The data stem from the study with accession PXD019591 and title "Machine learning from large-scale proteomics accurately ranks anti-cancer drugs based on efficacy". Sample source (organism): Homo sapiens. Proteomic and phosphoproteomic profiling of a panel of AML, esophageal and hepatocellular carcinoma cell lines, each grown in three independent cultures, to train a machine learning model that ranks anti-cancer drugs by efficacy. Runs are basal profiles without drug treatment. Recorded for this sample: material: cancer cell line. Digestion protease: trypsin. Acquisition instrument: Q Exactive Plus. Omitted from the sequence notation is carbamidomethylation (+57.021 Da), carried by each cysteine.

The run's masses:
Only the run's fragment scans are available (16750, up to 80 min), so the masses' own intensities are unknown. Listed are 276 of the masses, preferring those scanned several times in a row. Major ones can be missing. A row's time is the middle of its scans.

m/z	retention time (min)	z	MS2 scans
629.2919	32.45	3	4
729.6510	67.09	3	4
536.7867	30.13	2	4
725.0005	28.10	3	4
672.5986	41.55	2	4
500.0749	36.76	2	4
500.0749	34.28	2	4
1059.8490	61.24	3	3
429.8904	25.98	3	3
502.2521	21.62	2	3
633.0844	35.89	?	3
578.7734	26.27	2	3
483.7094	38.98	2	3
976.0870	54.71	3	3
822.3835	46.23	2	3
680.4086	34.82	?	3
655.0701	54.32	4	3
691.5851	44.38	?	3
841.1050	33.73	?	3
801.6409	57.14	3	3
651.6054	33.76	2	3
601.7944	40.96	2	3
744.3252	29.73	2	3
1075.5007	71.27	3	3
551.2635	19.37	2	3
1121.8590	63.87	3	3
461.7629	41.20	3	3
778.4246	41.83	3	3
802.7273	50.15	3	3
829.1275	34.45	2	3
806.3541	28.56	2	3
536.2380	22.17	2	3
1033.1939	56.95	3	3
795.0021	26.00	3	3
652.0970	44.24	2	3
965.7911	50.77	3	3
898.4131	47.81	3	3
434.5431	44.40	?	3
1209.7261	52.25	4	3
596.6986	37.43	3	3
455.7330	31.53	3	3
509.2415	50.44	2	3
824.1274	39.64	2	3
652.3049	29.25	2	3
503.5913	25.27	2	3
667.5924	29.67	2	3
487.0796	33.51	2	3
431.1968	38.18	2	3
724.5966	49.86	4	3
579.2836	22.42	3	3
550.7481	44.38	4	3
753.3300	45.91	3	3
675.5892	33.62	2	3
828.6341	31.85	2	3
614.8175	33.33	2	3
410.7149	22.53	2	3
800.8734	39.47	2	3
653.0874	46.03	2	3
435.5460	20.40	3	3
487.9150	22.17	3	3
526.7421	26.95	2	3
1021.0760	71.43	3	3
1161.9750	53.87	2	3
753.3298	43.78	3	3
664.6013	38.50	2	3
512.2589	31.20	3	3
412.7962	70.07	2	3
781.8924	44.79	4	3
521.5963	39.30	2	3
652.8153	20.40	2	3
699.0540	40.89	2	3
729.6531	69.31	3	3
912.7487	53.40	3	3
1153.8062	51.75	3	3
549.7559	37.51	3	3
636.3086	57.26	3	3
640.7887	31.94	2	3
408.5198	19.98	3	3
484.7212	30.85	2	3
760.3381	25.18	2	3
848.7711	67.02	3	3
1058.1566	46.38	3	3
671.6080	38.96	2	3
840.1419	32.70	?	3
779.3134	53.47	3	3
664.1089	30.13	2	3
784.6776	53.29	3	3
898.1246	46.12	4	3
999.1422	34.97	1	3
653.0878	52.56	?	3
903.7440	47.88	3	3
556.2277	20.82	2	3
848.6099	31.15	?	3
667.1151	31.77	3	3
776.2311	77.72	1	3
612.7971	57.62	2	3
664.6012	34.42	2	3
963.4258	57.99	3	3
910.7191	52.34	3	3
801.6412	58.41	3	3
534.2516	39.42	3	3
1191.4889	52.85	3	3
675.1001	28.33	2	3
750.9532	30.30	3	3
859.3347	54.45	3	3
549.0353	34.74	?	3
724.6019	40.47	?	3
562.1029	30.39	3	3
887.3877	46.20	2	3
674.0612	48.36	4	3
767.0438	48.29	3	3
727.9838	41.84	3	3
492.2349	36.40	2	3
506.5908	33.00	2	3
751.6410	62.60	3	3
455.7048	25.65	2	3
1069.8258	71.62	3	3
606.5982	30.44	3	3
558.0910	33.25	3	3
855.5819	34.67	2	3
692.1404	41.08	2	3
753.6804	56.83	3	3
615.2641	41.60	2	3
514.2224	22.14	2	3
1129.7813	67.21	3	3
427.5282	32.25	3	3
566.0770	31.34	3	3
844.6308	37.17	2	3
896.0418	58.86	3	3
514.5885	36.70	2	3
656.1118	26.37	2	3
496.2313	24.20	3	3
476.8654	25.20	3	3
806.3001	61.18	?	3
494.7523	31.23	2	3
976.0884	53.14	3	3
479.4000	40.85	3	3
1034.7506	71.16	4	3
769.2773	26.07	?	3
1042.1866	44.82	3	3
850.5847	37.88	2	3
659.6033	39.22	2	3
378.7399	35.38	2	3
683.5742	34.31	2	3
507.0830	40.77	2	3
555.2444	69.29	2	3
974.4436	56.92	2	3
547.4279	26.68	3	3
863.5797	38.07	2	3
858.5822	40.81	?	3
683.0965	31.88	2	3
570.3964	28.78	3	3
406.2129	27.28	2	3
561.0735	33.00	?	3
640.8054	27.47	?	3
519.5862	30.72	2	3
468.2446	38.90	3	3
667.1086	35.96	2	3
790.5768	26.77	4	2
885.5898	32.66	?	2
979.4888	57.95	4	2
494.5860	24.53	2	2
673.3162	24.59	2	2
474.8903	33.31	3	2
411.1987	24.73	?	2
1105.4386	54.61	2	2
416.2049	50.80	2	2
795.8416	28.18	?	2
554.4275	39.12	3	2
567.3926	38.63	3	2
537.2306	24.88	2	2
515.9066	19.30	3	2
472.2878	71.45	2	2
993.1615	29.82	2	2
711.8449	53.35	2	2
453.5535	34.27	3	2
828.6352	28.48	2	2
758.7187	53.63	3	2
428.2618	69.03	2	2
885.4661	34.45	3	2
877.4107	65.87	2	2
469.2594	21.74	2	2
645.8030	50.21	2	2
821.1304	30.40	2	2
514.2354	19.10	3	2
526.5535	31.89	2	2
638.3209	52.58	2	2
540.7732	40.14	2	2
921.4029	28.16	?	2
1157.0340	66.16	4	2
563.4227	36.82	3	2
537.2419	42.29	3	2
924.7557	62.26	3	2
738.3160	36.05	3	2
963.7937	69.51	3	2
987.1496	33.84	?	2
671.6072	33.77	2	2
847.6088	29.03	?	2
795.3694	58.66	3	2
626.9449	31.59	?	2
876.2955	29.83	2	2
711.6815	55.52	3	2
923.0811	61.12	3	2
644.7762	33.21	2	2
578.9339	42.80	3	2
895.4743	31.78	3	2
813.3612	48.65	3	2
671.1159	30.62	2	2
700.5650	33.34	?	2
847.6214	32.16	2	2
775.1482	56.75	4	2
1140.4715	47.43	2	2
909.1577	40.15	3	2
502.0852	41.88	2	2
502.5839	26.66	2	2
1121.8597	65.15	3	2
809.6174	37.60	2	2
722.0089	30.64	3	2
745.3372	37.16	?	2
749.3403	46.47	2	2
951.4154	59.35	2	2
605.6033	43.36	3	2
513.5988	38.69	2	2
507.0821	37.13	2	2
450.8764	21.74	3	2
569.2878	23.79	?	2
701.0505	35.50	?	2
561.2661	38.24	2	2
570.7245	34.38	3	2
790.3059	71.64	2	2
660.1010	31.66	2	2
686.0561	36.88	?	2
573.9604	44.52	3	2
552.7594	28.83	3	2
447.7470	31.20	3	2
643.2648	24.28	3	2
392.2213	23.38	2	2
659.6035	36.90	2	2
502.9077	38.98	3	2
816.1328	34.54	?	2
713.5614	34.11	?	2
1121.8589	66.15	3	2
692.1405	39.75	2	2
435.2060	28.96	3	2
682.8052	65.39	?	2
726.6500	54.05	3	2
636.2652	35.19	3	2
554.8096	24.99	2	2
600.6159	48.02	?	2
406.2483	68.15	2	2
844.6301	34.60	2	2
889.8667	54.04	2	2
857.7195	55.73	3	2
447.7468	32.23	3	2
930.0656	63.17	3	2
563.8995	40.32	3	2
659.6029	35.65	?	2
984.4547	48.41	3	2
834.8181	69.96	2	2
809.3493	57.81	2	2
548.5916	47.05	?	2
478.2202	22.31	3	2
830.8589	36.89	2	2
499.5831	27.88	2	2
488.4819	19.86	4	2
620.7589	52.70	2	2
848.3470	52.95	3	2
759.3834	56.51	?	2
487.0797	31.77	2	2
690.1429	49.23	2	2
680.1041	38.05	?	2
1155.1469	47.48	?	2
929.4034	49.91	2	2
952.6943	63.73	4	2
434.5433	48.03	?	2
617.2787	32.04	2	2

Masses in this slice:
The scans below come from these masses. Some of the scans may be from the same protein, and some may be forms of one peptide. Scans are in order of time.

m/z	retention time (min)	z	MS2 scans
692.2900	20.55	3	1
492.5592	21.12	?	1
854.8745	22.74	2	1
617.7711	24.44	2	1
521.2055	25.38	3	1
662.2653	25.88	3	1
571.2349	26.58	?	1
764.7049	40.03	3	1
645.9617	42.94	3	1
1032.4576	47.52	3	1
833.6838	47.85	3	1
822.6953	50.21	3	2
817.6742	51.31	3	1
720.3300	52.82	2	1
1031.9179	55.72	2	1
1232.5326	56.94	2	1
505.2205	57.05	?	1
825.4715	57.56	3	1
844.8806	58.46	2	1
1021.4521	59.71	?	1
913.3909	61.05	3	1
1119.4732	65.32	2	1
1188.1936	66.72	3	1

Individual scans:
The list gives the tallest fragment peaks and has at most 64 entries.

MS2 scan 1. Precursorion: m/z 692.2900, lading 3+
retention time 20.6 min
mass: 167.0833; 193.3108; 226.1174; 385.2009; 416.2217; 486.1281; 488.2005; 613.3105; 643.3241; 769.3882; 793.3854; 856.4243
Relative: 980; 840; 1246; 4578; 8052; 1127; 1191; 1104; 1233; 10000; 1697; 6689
Peptide matches:
1. AQHNDS[Phospho]EQTQSPQQPGSR 0.40
2. AQHNDSEQT[Phospho]QSPQQPGSR 0.15
3. something unlisted 0.45
The fragments leave the site open.
Interpreted peaks (best match): 769.3882 [y7] | 416.2217 [y4] | 856.4243 [y8] | 385.2009 [y7 2+] | 226.1174 [int. PQ]

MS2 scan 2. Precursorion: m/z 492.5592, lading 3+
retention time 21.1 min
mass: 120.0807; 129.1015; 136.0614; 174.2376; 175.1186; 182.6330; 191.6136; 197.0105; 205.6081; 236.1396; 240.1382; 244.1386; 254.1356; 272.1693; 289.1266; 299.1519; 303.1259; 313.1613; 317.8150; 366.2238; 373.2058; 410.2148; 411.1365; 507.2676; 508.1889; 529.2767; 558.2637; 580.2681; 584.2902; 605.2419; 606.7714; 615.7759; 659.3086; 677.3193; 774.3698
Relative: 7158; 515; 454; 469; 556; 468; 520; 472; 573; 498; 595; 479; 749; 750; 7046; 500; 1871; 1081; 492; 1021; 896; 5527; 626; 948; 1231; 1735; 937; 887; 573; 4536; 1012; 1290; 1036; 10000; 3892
Peptide matches:
1. RSS[Phospho]PPPPPSGSSSR 0.80
2. RS[Phospho]SPPPPPSGSSSR 0.15
The fragments leave the site open.
Interpreted peaks (best match): 677.3193 [y7] | 410.2148 [b4-H3PO4] | 605.2419 [b5] | 774.3698 [y8] | 303.1259 [b5 2+] | 508.1889 [b4] | 313.1613 [b3-H3PO4] | 659.3086 [y7-H2O] | 507.2676 [b5-H3PO4] | 580.2681 [y6] | 254.1356 [b5-H3PO4 2+] | 411.1365 [b3] | 205.6081 [b4-H3PO4 2+] | 175.1186 [y1] | 244.1386 [b2]

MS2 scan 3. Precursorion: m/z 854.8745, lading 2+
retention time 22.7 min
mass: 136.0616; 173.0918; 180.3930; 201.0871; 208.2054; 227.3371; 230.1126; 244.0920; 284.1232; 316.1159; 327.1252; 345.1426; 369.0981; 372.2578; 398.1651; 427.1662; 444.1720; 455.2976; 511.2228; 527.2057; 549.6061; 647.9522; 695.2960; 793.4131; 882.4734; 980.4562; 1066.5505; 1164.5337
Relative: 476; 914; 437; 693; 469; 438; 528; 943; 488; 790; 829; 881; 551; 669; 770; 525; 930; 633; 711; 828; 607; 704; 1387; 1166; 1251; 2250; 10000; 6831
Peptide matches:
1. AEDGATPSPSNET[Phospho]PKK 0.85
2. AEDGATPSPS[Phospho]NETPKK 0.05
The fragments leave the site open.
Interpreted peaks (best match): 1066.5505 [y10-H3PO4] | 1164.5337 [y10] | 980.4562 [y8] | 882.4734 [y8-H3PO4] | 244.0920 [int. NE] | 444.1720 [b5] | 173.0918 [a2] | 345.1426 [int. DGAT] | 527.2057 [b6-H2O] | 316.1159 [b3] | 201.0871 [b2] | 372.2578 [y3] | 455.2976 [y4-H3PO4] | 230.1126 [int. GAT]

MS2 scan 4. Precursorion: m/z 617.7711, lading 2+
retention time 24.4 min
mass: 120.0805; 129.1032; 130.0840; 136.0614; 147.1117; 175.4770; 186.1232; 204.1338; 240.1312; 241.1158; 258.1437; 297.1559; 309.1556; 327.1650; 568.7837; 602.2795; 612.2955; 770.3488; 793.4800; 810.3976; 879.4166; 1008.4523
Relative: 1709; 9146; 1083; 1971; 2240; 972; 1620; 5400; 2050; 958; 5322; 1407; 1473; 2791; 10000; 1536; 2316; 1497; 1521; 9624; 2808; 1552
Peptide matches:
1. KES[Phospho]PTSSSFGK 0.99
Interpreted peaks: 568.7837 [precursor-H3PO4 2+] | 810.3976 [y8] | 129.1032 [y1-H2O] | 204.1338 [y2] | 258.1437 [b2] | 879.4166 [y9-H3PO4] | 327.1650 [b3-H3PO4] | 612.2955 [y6] | 147.1117 [y1] | 240.1312 [b2-H2O] | 120.0805 [immonium F] | 186.1232 [y2-H2O] | 1008.4523 [y10-H3PO4] | 130.0840 [y1-NH3] | 241.1158 [b2-NH3]

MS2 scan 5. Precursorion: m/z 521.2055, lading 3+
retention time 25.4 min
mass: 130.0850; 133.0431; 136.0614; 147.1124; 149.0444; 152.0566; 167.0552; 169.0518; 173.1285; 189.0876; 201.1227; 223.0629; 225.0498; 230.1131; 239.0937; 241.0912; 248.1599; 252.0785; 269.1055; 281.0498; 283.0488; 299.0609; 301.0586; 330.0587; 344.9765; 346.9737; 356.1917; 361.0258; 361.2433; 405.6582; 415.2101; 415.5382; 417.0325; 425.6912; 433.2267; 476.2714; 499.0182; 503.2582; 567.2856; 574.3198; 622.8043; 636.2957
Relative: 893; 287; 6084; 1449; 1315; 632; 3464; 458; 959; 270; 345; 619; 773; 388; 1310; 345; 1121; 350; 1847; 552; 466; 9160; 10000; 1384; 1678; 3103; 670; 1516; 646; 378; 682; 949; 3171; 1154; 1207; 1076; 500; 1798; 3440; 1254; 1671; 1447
Peptide matches:
1. MHSTGTGS[Phospho]SCDLTK 0.30
2. MHSTGTGSS[Phospho]CDLTK 0.20
3. MHSTGT[Phospho]GSSCDLTK 0.15
4. MHS[Phospho]TGTGSSCDLTK 0.15
5. something unlisted 0.20
The fragments leave the site open.
Interpreted peaks (best match): 269.1055 [b2] | 147.1124 [y1] | 636.2957 [y5] | 248.1599 [y2] | 476.2714 [y4] | 130.0850 [y1-NH3] | 361.2433 [y3] | 133.0431 [immonium C(cam)]

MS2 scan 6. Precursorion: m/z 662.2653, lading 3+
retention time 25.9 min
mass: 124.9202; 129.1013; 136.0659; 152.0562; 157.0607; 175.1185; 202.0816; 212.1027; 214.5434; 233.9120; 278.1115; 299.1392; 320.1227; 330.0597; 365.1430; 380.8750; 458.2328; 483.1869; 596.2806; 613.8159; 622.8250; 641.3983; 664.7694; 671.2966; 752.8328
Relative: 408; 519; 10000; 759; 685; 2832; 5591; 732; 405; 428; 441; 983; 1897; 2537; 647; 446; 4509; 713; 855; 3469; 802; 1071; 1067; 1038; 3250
Peptide matches:
1. SNYYEGPHTSHSS[Phospho]PADR 0.65
2. SNYYEGPHTSHS[Phospho]SPADR 0.15
3. SNYYEGPHTS[Phospho]HSSPADR 0.10
4. something unlisted 0.10
The fragments leave the site open.
Interpreted peaks (best match): 202.0816 [b2] | 458.2328 [y4] | 175.1185 [y1] | 664.7694 [y12 2+] | 365.1430 [b3]

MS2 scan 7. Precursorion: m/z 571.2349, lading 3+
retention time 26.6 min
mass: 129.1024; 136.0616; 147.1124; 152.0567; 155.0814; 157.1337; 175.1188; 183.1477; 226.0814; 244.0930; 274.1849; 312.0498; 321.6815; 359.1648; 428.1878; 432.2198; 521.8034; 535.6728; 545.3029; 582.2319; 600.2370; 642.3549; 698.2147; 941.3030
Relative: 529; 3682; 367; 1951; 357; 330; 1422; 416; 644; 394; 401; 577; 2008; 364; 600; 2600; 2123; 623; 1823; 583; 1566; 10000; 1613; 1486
Peptide matches:
1. SRDS[Phospho]GDENEPIQER 0.95
Interpreted peaks: 642.3549 [y5] | 432.2198 [y3] | 321.6815 [y5 2+] | 545.3029 [y4] | 698.2147 [b6] | 600.2370 [b6-H3PO4] | 941.3030 [b8] | 175.1188 [y1] | 226.0814 [int. EN-H2O] | 535.6728 [b9 2+] | 428.1878 [b4-H3PO4] | 244.0930 [int. EN] | 359.1648 [b3]

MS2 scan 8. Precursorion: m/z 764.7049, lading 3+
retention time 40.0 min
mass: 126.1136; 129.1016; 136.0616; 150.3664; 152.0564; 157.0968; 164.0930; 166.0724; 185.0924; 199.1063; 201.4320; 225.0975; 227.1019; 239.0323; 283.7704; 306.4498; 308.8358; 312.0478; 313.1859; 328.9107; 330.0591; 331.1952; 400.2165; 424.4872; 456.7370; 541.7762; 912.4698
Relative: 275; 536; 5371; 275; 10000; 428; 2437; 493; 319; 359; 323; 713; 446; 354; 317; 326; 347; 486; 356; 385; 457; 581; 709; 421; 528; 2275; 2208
Peptide matches:
1. SPEKIEEVLSPEGSPSKS[Phospho]PSK 0.75
2. SPEKIEEVLSPEGS[Phospho]PSKSPSK 0.10
3. something unlisted 0.15
The fragments leave the site open.
Interpreted peaks (best match): 541.7762 [y11-H3PO4 2+] | 912.4698 [b8] | 400.2165 [y4-H3PO4] | 331.1952 [y3] | 129.1016 [y1-H2O] | 456.7370 [b8 2+] | 157.0968 [a2] | 313.1859 [y3-H2O] | 185.0924 [b2]

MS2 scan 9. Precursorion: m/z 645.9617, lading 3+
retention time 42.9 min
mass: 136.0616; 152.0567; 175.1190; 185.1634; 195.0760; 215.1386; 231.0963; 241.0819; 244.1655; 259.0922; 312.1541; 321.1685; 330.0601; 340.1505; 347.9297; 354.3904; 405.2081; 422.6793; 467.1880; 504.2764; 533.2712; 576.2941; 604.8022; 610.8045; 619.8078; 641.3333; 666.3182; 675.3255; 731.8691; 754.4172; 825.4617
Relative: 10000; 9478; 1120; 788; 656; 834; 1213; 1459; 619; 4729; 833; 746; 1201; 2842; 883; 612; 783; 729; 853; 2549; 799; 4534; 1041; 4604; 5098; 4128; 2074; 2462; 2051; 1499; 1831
Peptide matches:
1. EEVLESS[Phospho]QEALHVTER 0.90
2. EEVLES[Phospho]SQEALHVTER 0.10
The fragments leave the site open.
Interpreted peaks (best match): 619.8078 [y11-H3PO4 2+] | 259.0922 [b2] | 576.2941 [y10-H3PO4 2+] | 641.3333 [y5] | 340.1505 [b3-H2O] | 504.2764 [y4] | 825.4617 [y7] | 754.4172 [y6] | 241.0819 [b2-H2O] | 231.0963 [a2] | 175.1190 [y1] | 533.2712 [y9-NH3 2+] | 405.2081 [y3] | 321.1685 [y5 2+]

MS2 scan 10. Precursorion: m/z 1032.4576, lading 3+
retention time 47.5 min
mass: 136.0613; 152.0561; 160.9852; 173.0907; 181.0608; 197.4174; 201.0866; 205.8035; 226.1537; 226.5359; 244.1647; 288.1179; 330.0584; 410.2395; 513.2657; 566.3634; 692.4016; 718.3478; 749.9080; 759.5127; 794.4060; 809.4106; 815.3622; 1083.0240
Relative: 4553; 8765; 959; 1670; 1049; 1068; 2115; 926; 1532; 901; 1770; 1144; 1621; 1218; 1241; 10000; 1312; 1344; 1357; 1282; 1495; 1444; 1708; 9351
Peptide matches:
1. AESSSGGGTVPSSAGILEQGPS[Phospho]PGDGS[Phospho]PPKPK 0.40
2. AESSSGGGTVPSS[Phospho]AGILEQGPSPGDGS[Phospho]PPKPK 0.10
3. AESSSGGGTVPS[Phospho]SAGILEQGPSPGDGS[Phospho]PPKPK 0.05
4. something unlisted 0.45
The fragments leave the site open.
Interpreted peaks (best match): 566.3634 [y5] | 1083.0240 [y22-H3PO4 2+] | 201.0866 [b2] | 244.1647 [y2] | 815.3622 [b10-H2O] | 173.0907 [a2] | 226.1537 [y2-H2O] | 692.4016 [y7-H3PO4] | 513.2657 [int. PSSAGI] | 288.1179 [b3]

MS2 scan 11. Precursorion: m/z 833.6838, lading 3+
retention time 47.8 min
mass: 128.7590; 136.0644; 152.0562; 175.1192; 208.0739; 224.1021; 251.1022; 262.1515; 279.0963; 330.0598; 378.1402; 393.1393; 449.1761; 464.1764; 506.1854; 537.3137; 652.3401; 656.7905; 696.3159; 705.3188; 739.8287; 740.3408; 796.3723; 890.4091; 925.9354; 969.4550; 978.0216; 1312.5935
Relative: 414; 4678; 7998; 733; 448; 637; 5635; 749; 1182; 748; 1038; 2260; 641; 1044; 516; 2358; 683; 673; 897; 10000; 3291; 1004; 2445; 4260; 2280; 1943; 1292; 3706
Peptide matches:
1. DYNASASTIS[Phospho]PPSSMEEDKFSR 0.99
Interpreted peaks: 705.3188 [y12 2+] | 251.1022 [a2] | 890.4091 [y16-H3PO4 2+] | 1312.5935 [y11] | 739.8287 [y13-H3PO4 2+] | 796.3723 [y14-H3PO4 2+] | 537.3137 [y4] | 925.9354 [y17-H3PO4 2+] | 393.1393 [b3] | 969.4550 [y18-H3PO4 2+] | 279.0963 [b2] | 464.1764 [b4] | 378.1402 [int. IS[Phospho]P] | 696.3159 [y12-H2O 2+] | 262.1515 [y2] | 175.1192 [y1] | 652.3401 [y5] | 656.7905 [y11 2+]

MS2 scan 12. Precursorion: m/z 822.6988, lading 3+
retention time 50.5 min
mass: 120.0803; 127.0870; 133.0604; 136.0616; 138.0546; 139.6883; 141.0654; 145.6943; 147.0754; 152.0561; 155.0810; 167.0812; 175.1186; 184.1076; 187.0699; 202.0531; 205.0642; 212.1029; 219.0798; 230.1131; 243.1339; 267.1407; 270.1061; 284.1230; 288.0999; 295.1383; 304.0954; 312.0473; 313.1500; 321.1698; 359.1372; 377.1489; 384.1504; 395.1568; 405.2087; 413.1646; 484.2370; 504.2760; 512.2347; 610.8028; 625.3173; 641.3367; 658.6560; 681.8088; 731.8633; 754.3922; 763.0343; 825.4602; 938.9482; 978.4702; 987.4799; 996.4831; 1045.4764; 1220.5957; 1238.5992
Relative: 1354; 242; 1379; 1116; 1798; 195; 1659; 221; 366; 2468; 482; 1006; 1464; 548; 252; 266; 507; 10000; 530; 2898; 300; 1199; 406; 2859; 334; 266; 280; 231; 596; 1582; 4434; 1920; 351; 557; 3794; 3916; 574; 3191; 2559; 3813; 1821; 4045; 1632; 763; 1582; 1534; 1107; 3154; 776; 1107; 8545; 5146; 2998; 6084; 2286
Compared with scan 9, this peptide measures about 530.21 Da heavier. The peaks in common include scan 9's y1, y3, y4, y5, y5 2+ and y7.
Peptide matches:
1. GTAM[Oxidation]PGEEVLESS[Phospho]QEALHVTER 0.55
2. GTAM[Oxidation]PGEEVLES[Phospho]SQEALHVTER 0.35
The fragments leave the site open.
Interpreted peaks (best match): 212.1029 [b3-H2O] | 996.4831 [y18-H3PO4 2+] | 359.1372 [b4-H2O] | 641.3367 [y5] | 413.1646 [int. PGEE] | 405.2087 [y3] | 504.2760 [y4] | 825.4602 [y7] | 1045.4764 [y18 2+] | 230.1131 [b3] | 284.1230 [int. PGE] | 512.2347 [int. PGEEV] | 1238.5992 [y11-H3PO4] | 377.1489 [b4] | 625.3173 [int. PGEEVL] | 141.0654 [b2-H2O] | 321.1698 [y5 2+] | 175.1186 [y1] | 313.1500 [b4-CH4SO] | 219.0798 [int. AM[Oxidation]] | 155.0810 [int. PG] | 243.1339 [int. LE] | 187.0699 [int. GE] | 127.0870 [int. PG-CO]

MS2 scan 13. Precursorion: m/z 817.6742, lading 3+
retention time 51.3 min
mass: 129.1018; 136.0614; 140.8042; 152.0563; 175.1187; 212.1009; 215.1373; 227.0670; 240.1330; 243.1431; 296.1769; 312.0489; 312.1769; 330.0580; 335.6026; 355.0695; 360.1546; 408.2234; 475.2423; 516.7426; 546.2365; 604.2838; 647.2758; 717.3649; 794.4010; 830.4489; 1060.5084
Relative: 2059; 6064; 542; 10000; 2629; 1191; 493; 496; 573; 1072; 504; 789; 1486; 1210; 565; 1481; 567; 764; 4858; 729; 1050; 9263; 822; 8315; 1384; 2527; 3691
Peptide matches:
1. KNS[Phospho]ITEIS[Phospho]DNEDDLLEYHR 0.40
2. KNSIT[Phospho]EIS[Phospho]DNEDDLLEYHR 0.25
3. KNS[Phospho]IT[Phospho]EISDNEDDLLEYHR 0.25
The fragments leave the site open.
Interpreted peaks (best match): 604.2838 [y4] | 717.3649 [y5] | 475.2423 [y3] | 1060.5084 [y8] | 175.1187 [y1] | 830.4489 [y6] | 312.1769 [y2] | 243.1431 [b2] | 647.2758 [b11-H3PO4 2+] | 215.1373 [int. IT]

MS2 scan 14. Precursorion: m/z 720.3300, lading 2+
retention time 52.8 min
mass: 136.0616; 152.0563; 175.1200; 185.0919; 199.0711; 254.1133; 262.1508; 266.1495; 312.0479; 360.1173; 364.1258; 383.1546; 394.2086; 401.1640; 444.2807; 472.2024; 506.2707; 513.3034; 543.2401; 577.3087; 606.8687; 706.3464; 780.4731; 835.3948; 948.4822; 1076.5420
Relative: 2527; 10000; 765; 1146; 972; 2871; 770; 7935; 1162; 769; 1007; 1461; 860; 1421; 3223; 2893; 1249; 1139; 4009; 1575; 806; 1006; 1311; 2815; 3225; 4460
Peptide matches:
1. S[Phospho]PVQLEEAPFSR 0.99
Interpreted peaks: 266.1495 [b3-H3PO4] | 1076.5420 [y9] | 948.4822 [y8] | 835.3948 [y7] | 577.3087 [y5] | 506.2707 [y4] | 364.1258 [b3] | 706.3464 [y6] | 394.2086 [b4-H3PO4] | 262.1508 [y2] | 175.1200 [y1]

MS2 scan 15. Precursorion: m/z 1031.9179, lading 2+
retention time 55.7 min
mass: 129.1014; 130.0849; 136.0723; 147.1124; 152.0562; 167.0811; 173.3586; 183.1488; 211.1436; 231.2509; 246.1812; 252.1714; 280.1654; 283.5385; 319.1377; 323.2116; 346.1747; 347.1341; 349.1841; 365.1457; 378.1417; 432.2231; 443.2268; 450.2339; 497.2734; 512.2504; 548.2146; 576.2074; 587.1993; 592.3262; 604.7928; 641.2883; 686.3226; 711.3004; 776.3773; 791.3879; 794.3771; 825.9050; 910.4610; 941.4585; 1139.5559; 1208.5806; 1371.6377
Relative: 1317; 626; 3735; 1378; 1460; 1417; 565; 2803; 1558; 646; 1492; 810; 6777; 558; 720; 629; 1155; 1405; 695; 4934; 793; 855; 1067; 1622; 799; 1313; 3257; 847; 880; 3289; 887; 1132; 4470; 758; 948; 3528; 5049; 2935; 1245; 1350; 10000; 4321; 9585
Peptide matches:
1. ESS[Phospho]PLYS[Phospho]PTFSDSTSAVK 0.70
2. ES[Phospho]SPLYS[Phospho]PTFSDSTSAVK 0.25
The fragments leave the site open.
Interpreted peaks (best match): 1139.5559 [y11] | 1371.6377 [y13-H3PO4] | 794.3771 [y8] | 686.3226 [y13-H3PO4 2+] | 1208.5806 [y12-H3PO4] | 791.3879 [y15-H3PO4 2+] | 592.3262 [y6] | 183.1488 [int. PL-CO] | 211.1436 [int. PL] | 246.1812 [y2] | 147.1124 [y1] | 941.4585 [y9] | 129.1014 [y1-H2O] | 346.1747 [int. PTF] | 776.3773 [y8-H2O] | 604.7928 [y12-H3PO4 2+] | 576.2074 [b5-H2O] | 378.1417 [int. S[Phospho]PL] | 130.0849 [y1-NH3]

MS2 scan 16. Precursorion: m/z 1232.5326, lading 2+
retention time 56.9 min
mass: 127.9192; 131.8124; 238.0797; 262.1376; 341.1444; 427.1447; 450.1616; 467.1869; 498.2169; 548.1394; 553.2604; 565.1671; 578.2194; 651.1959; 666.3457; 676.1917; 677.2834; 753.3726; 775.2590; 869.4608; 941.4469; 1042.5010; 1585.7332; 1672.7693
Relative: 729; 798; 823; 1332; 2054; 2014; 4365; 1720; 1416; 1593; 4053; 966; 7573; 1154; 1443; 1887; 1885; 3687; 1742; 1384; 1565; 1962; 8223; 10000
Peptide matches:
1. QGS[Phospho]PDQVSPVSEMTSTSLYQDK 0.90
Interpreted peaks: 1672.7693 [y15] | 1585.7332 [y14] | 553.2604 [y4] | 753.3726 [y6] | 341.1444 [int. PDQ] | 1042.5010 [y9] | 676.1917 [b6-NH3] | 775.2590 [b7-NH3] | 467.1869 [b5-H3PO4] | 548.1394 [b5-NH3] | 941.4469 [y8] | 666.3457 [y5] | 262.1376 [y2] | 565.1671 [b5]

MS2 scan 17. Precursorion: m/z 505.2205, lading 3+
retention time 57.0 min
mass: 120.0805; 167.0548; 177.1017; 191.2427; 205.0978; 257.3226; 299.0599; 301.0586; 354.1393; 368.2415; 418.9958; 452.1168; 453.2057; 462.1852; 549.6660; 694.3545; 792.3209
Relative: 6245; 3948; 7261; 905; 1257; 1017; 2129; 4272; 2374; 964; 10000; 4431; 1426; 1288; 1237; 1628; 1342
Peptide matches:
1. GFGFGQGAGALVHS[Phospho]E 0.90
Interpreted peaks: 177.1017 [a2] | 120.0805 [immonium F] | 452.1168 [y3] | 354.1393 [y3-H3PO4] | 694.3545 [y7-H3PO4] | 453.2057 [y4-H3PO4] | 792.3209 [y7] | 205.0978 [b2]

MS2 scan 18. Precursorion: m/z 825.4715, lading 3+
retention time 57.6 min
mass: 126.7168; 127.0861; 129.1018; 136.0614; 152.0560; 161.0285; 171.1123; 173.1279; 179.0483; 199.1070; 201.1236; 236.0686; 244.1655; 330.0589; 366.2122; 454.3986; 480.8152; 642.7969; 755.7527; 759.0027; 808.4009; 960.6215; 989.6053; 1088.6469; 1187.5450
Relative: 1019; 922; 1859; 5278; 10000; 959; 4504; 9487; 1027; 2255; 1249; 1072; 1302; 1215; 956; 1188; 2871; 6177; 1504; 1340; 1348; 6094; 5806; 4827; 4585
Peptide matches:
1. SLPTPAVLLS[Phospho]PTKEPPPLLAKPK 0.45
2. SLPTPAVLLSPT[Phospho]KEPPPLLAKPK 0.15
3. something unlisted 0.40
The fragments leave the site open.
Interpreted peaks (best match): 173.1279 [a2] | 960.6215 [y9] | 989.6053 [y19-H3PO4 2+] | 1088.6469 [y21-H3PO4 2+] | 171.1123 [int. AV] | 480.8152 [y9 2+] | 199.1070 [int. PT] | 129.1018 [y1-H2O] | 244.1655 [y2] | 201.1236 [b2]

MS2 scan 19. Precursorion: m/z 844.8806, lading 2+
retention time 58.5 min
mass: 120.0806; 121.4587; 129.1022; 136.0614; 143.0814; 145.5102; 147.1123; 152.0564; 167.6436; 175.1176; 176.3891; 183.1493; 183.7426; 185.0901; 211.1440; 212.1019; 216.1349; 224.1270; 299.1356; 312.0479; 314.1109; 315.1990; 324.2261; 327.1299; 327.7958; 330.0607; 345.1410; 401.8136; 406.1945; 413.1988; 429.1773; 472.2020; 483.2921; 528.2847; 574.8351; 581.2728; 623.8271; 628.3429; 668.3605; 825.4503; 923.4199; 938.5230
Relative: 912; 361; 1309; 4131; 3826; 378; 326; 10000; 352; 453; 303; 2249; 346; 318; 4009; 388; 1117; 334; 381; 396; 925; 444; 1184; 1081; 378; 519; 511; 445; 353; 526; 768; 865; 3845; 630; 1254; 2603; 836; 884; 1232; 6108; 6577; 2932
Peptide matches:
1. AASDPLLSS[Phospho]VSPAVS[Phospho]K 0.45
2. AASDPLLSSVS[Phospho]PAVS[Phospho]K 0.25
3. AASDPLLS[Phospho]SVSPAVS[Phospho]K 0.20
The fragments leave the site open.
Interpreted peaks (best match): 923.4199 [y9-H3PO4] | 483.2921 [y5-H3PO4] | 143.0814 [b2] | 581.2728 [y5] | 129.1022 [y1-H2O] | 668.3605 [b7] | 324.2261 [int. PLL] | 216.1349 [y2-H3PO4] | 327.1299 [b4-H2O] | 314.1109 [y2] | 623.8271 [y12-H3PO4 2+] | 345.1410 [b4] | 315.1990 [y3-H3PO4] | 212.1019 [b3-H2O] | 147.1123 [y1]

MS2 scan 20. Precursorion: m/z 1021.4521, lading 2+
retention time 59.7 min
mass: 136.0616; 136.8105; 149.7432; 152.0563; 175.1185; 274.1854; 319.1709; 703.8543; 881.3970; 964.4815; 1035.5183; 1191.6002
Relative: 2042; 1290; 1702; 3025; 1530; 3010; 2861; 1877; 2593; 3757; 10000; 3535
Peptide matches:
1. FTS[Phospho]QGSYGVAGNVFIDSGR 0.35
2. FTSQGS[Phospho]YGVAGNVFIDSGR 0.30
3. FT[Phospho]SQGSYGVAGNVFIDSGR 0.15
4. FTSQGSY[Phospho]GVAGNVFIDSGR 0.10
The fragments leave the site open.
Interpreted peaks (best match): 1035.5183 [y10] | 964.4815 [y9] | 1191.6002 [y12] | 319.1709 [y3] | 175.1185 [y1]

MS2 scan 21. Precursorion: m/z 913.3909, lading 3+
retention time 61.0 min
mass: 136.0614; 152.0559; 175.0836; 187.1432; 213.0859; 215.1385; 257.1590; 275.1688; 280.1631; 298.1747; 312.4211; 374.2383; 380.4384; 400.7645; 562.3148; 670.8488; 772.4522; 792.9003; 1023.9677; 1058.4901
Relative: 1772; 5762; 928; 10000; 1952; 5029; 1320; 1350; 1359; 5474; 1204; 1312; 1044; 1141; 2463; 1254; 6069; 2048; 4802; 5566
Peptide matches:
1. TLT[Phospho]EPSVDFNHSDDFT[Phospho]PISTVQK 0.40
2. TLT[Phospho]EPSVDFNHS[Phospho]DDFTPISTVQK 0.10
3. TLTEPS[Phospho]VDFNHSDDFT[Phospho]PISTVQK 0.10
4. TLT[Phospho]EPS[Phospho]VDFNHSDDFTPISTVQK 0.05
5. something unlisted 0.35
The fragments leave the site open.
Interpreted peaks (best match): 187.1432 [a2] | 772.4522 [y7] | 1058.4901 [y19-H3PO4 2+] | 298.1747 [b3-H3PO4] | 215.1385 [b2] | 562.3148 [y5] | 275.1688 [y2] | 257.1590 [y2-H2O] | 374.2383 [y3]

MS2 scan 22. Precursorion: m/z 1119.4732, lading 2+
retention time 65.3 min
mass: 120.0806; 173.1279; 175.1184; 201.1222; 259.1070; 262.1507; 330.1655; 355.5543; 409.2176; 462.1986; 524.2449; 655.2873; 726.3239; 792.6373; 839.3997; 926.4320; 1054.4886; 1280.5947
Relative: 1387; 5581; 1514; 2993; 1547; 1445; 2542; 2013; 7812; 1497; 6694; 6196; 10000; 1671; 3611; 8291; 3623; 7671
Peptide matches:
1. SIEFGQES[Phospho]PEQSLAMDFSR 0.99
Interpreted peaks: 726.3239 [y6] | 926.4320 [y8] | 409.2176 [y3] | 1280.5947 [y11] | 524.2449 [y4] | 655.2873 [y5] | 173.1279 [a2] | 1054.4886 [y9] | 839.3997 [y7] | 201.1222 [b2] | 330.1655 [b3] | 175.1184 [y1] | 462.1986 [int. EFGQ] | 262.1507 [y2] | 120.0806 [immonium F]

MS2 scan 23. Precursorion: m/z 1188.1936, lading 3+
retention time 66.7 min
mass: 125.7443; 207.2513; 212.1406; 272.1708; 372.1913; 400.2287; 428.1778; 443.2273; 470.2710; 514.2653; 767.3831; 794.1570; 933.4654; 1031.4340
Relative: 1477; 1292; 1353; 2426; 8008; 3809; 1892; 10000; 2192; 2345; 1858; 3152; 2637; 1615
Peptide matches:
1. [Gln->pyro-Glu]-QFIAAQNLGPASGHGTPASSPSSSSLPS[Phospho]PMS[Phospho]PTPR 0.25
2. [Gln->pyro-Glu]-QFIAAQNLGPASGHGT[Phospho]PASSPSSSSLPSPMS[Phospho]PTPR 0.15
3. [Gln->pyro-Glu]-QFIAAQNLGPAS[Phospho]GHGTPASSPSSSSLPSPMS[Phospho]PTPR 0.05
4. something unlisted 0.55
The fragments leave the site open.
Interpreted peaks (best match): 443.2273 [b4] | 372.1913 [b3] | 272.1708 [y2] | 514.2653 [b5] | 470.2710 [y4] | 1031.4340 [y9-H3PO4]

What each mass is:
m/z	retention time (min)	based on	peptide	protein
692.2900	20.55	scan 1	AQHNDS[Phospho]EQTQSPQQPGSR (only a guess)	GREM1, if the peptide is right
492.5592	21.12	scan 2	RSS[Phospho]PPPPPSGSSSR (site uncertain)	ZNF318
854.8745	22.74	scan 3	AEDGATPSPSNET[Phospho]PKK (site uncertain)	MARCKS
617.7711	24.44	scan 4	KES[Phospho]PTSSSFGK	ZNF318
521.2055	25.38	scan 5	MHSTGTGS[Phospho]SCDLTK (only a guess)	ARHGAP31, if the peptide is right
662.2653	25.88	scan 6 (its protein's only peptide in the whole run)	SNYYEGPHTSHSS[Phospho]PADR (site uncertain)	NXT2 (rests on one peptide)
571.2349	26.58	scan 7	SRDS[Phospho]GDENEPIQER	PALLD
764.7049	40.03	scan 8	SPEKIEEVLSPEGSPSKS[Phospho]PSK (uncertain)	ADD3, if the peptide is right
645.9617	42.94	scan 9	EEVLESS[Phospho]QEALHVTER (site uncertain)	GREM1
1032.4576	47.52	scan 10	AESSSGGGTVPSSAGILEQGPS[Phospho]PGDGS[Phospho]PPKPK (only a guess)	ARHGAP17, if the peptide is right
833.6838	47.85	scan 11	DYNASASTIS[Phospho]PPSSMEEDKFSR	MAP1B
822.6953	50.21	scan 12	GTAM[Oxidation]PGEEVLESS[Phospho]QEALHVTER (site uncertain)	GREM1
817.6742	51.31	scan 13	KNS[Phospho]ITEIS[Phospho]DNEDDLLEYHR (site uncertain)	PHLDB1
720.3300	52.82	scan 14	S[Phospho]PVQLEEAPFSR	PPP1R12C
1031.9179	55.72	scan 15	ESS[Phospho]PLYS[Phospho]PTFSDSTSAVK (site uncertain)	MAP1B
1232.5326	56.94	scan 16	QGS[Phospho]PDQVSPVSEMTSTSLYQDK	MAP1B
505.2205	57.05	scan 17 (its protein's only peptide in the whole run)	GFGFGQGAGALVHS[Phospho]E	CSRP1 (rests on one peptide)
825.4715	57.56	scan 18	SLPTPAVLLS[Phospho]PTKEPPPLLAKPK (only a guess)	PALLD, if the peptide is right
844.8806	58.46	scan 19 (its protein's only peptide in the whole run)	AASDPLLSS[Phospho]VSPAVS[Phospho]K (site uncertain)	TFE3 (rests on one peptide)
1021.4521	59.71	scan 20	FTS[Phospho]QGSYGVAGNVFIDSGR (site uncertain)	MID1
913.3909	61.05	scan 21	TLT[Phospho]EPSVDFNHSDDFT[Phospho]PISTVQK (only a guess)	RICTOR, if the peptide is right
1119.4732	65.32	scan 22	SIEFGQES[Phospho]PEQSLAMDFSR	MAP1B
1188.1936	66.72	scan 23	[Gln->pyro-Glu]-QFIAAQNLGPASGHGTPASSPSSSSLPS[Phospho]PMS[Phospho]PTPR (only a guess)	PALLD, if the peptide is right

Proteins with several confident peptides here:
- Scans 2 and 4: 2 peptides of Zinc finger protein 318 (ZNF318, Q5VUA4). These scans cover residues 38-51 and 1265-1275 of its 2279 residues.
- Scans 9 and 12: 2 peptides of Gremlin-1 (GREM1, O60565). These scans cover residues 65-86 of its 184 residues. Scan 1 may belong here too.
- Scans 11, 15, 16 and 22: 4 peptides of Microtubule-associated protein 1B (MAP1B, P46821). These scans cover residues 1199-1220, 1436-1457, 1646-1664 and 1791-1808 of its 2468 residues.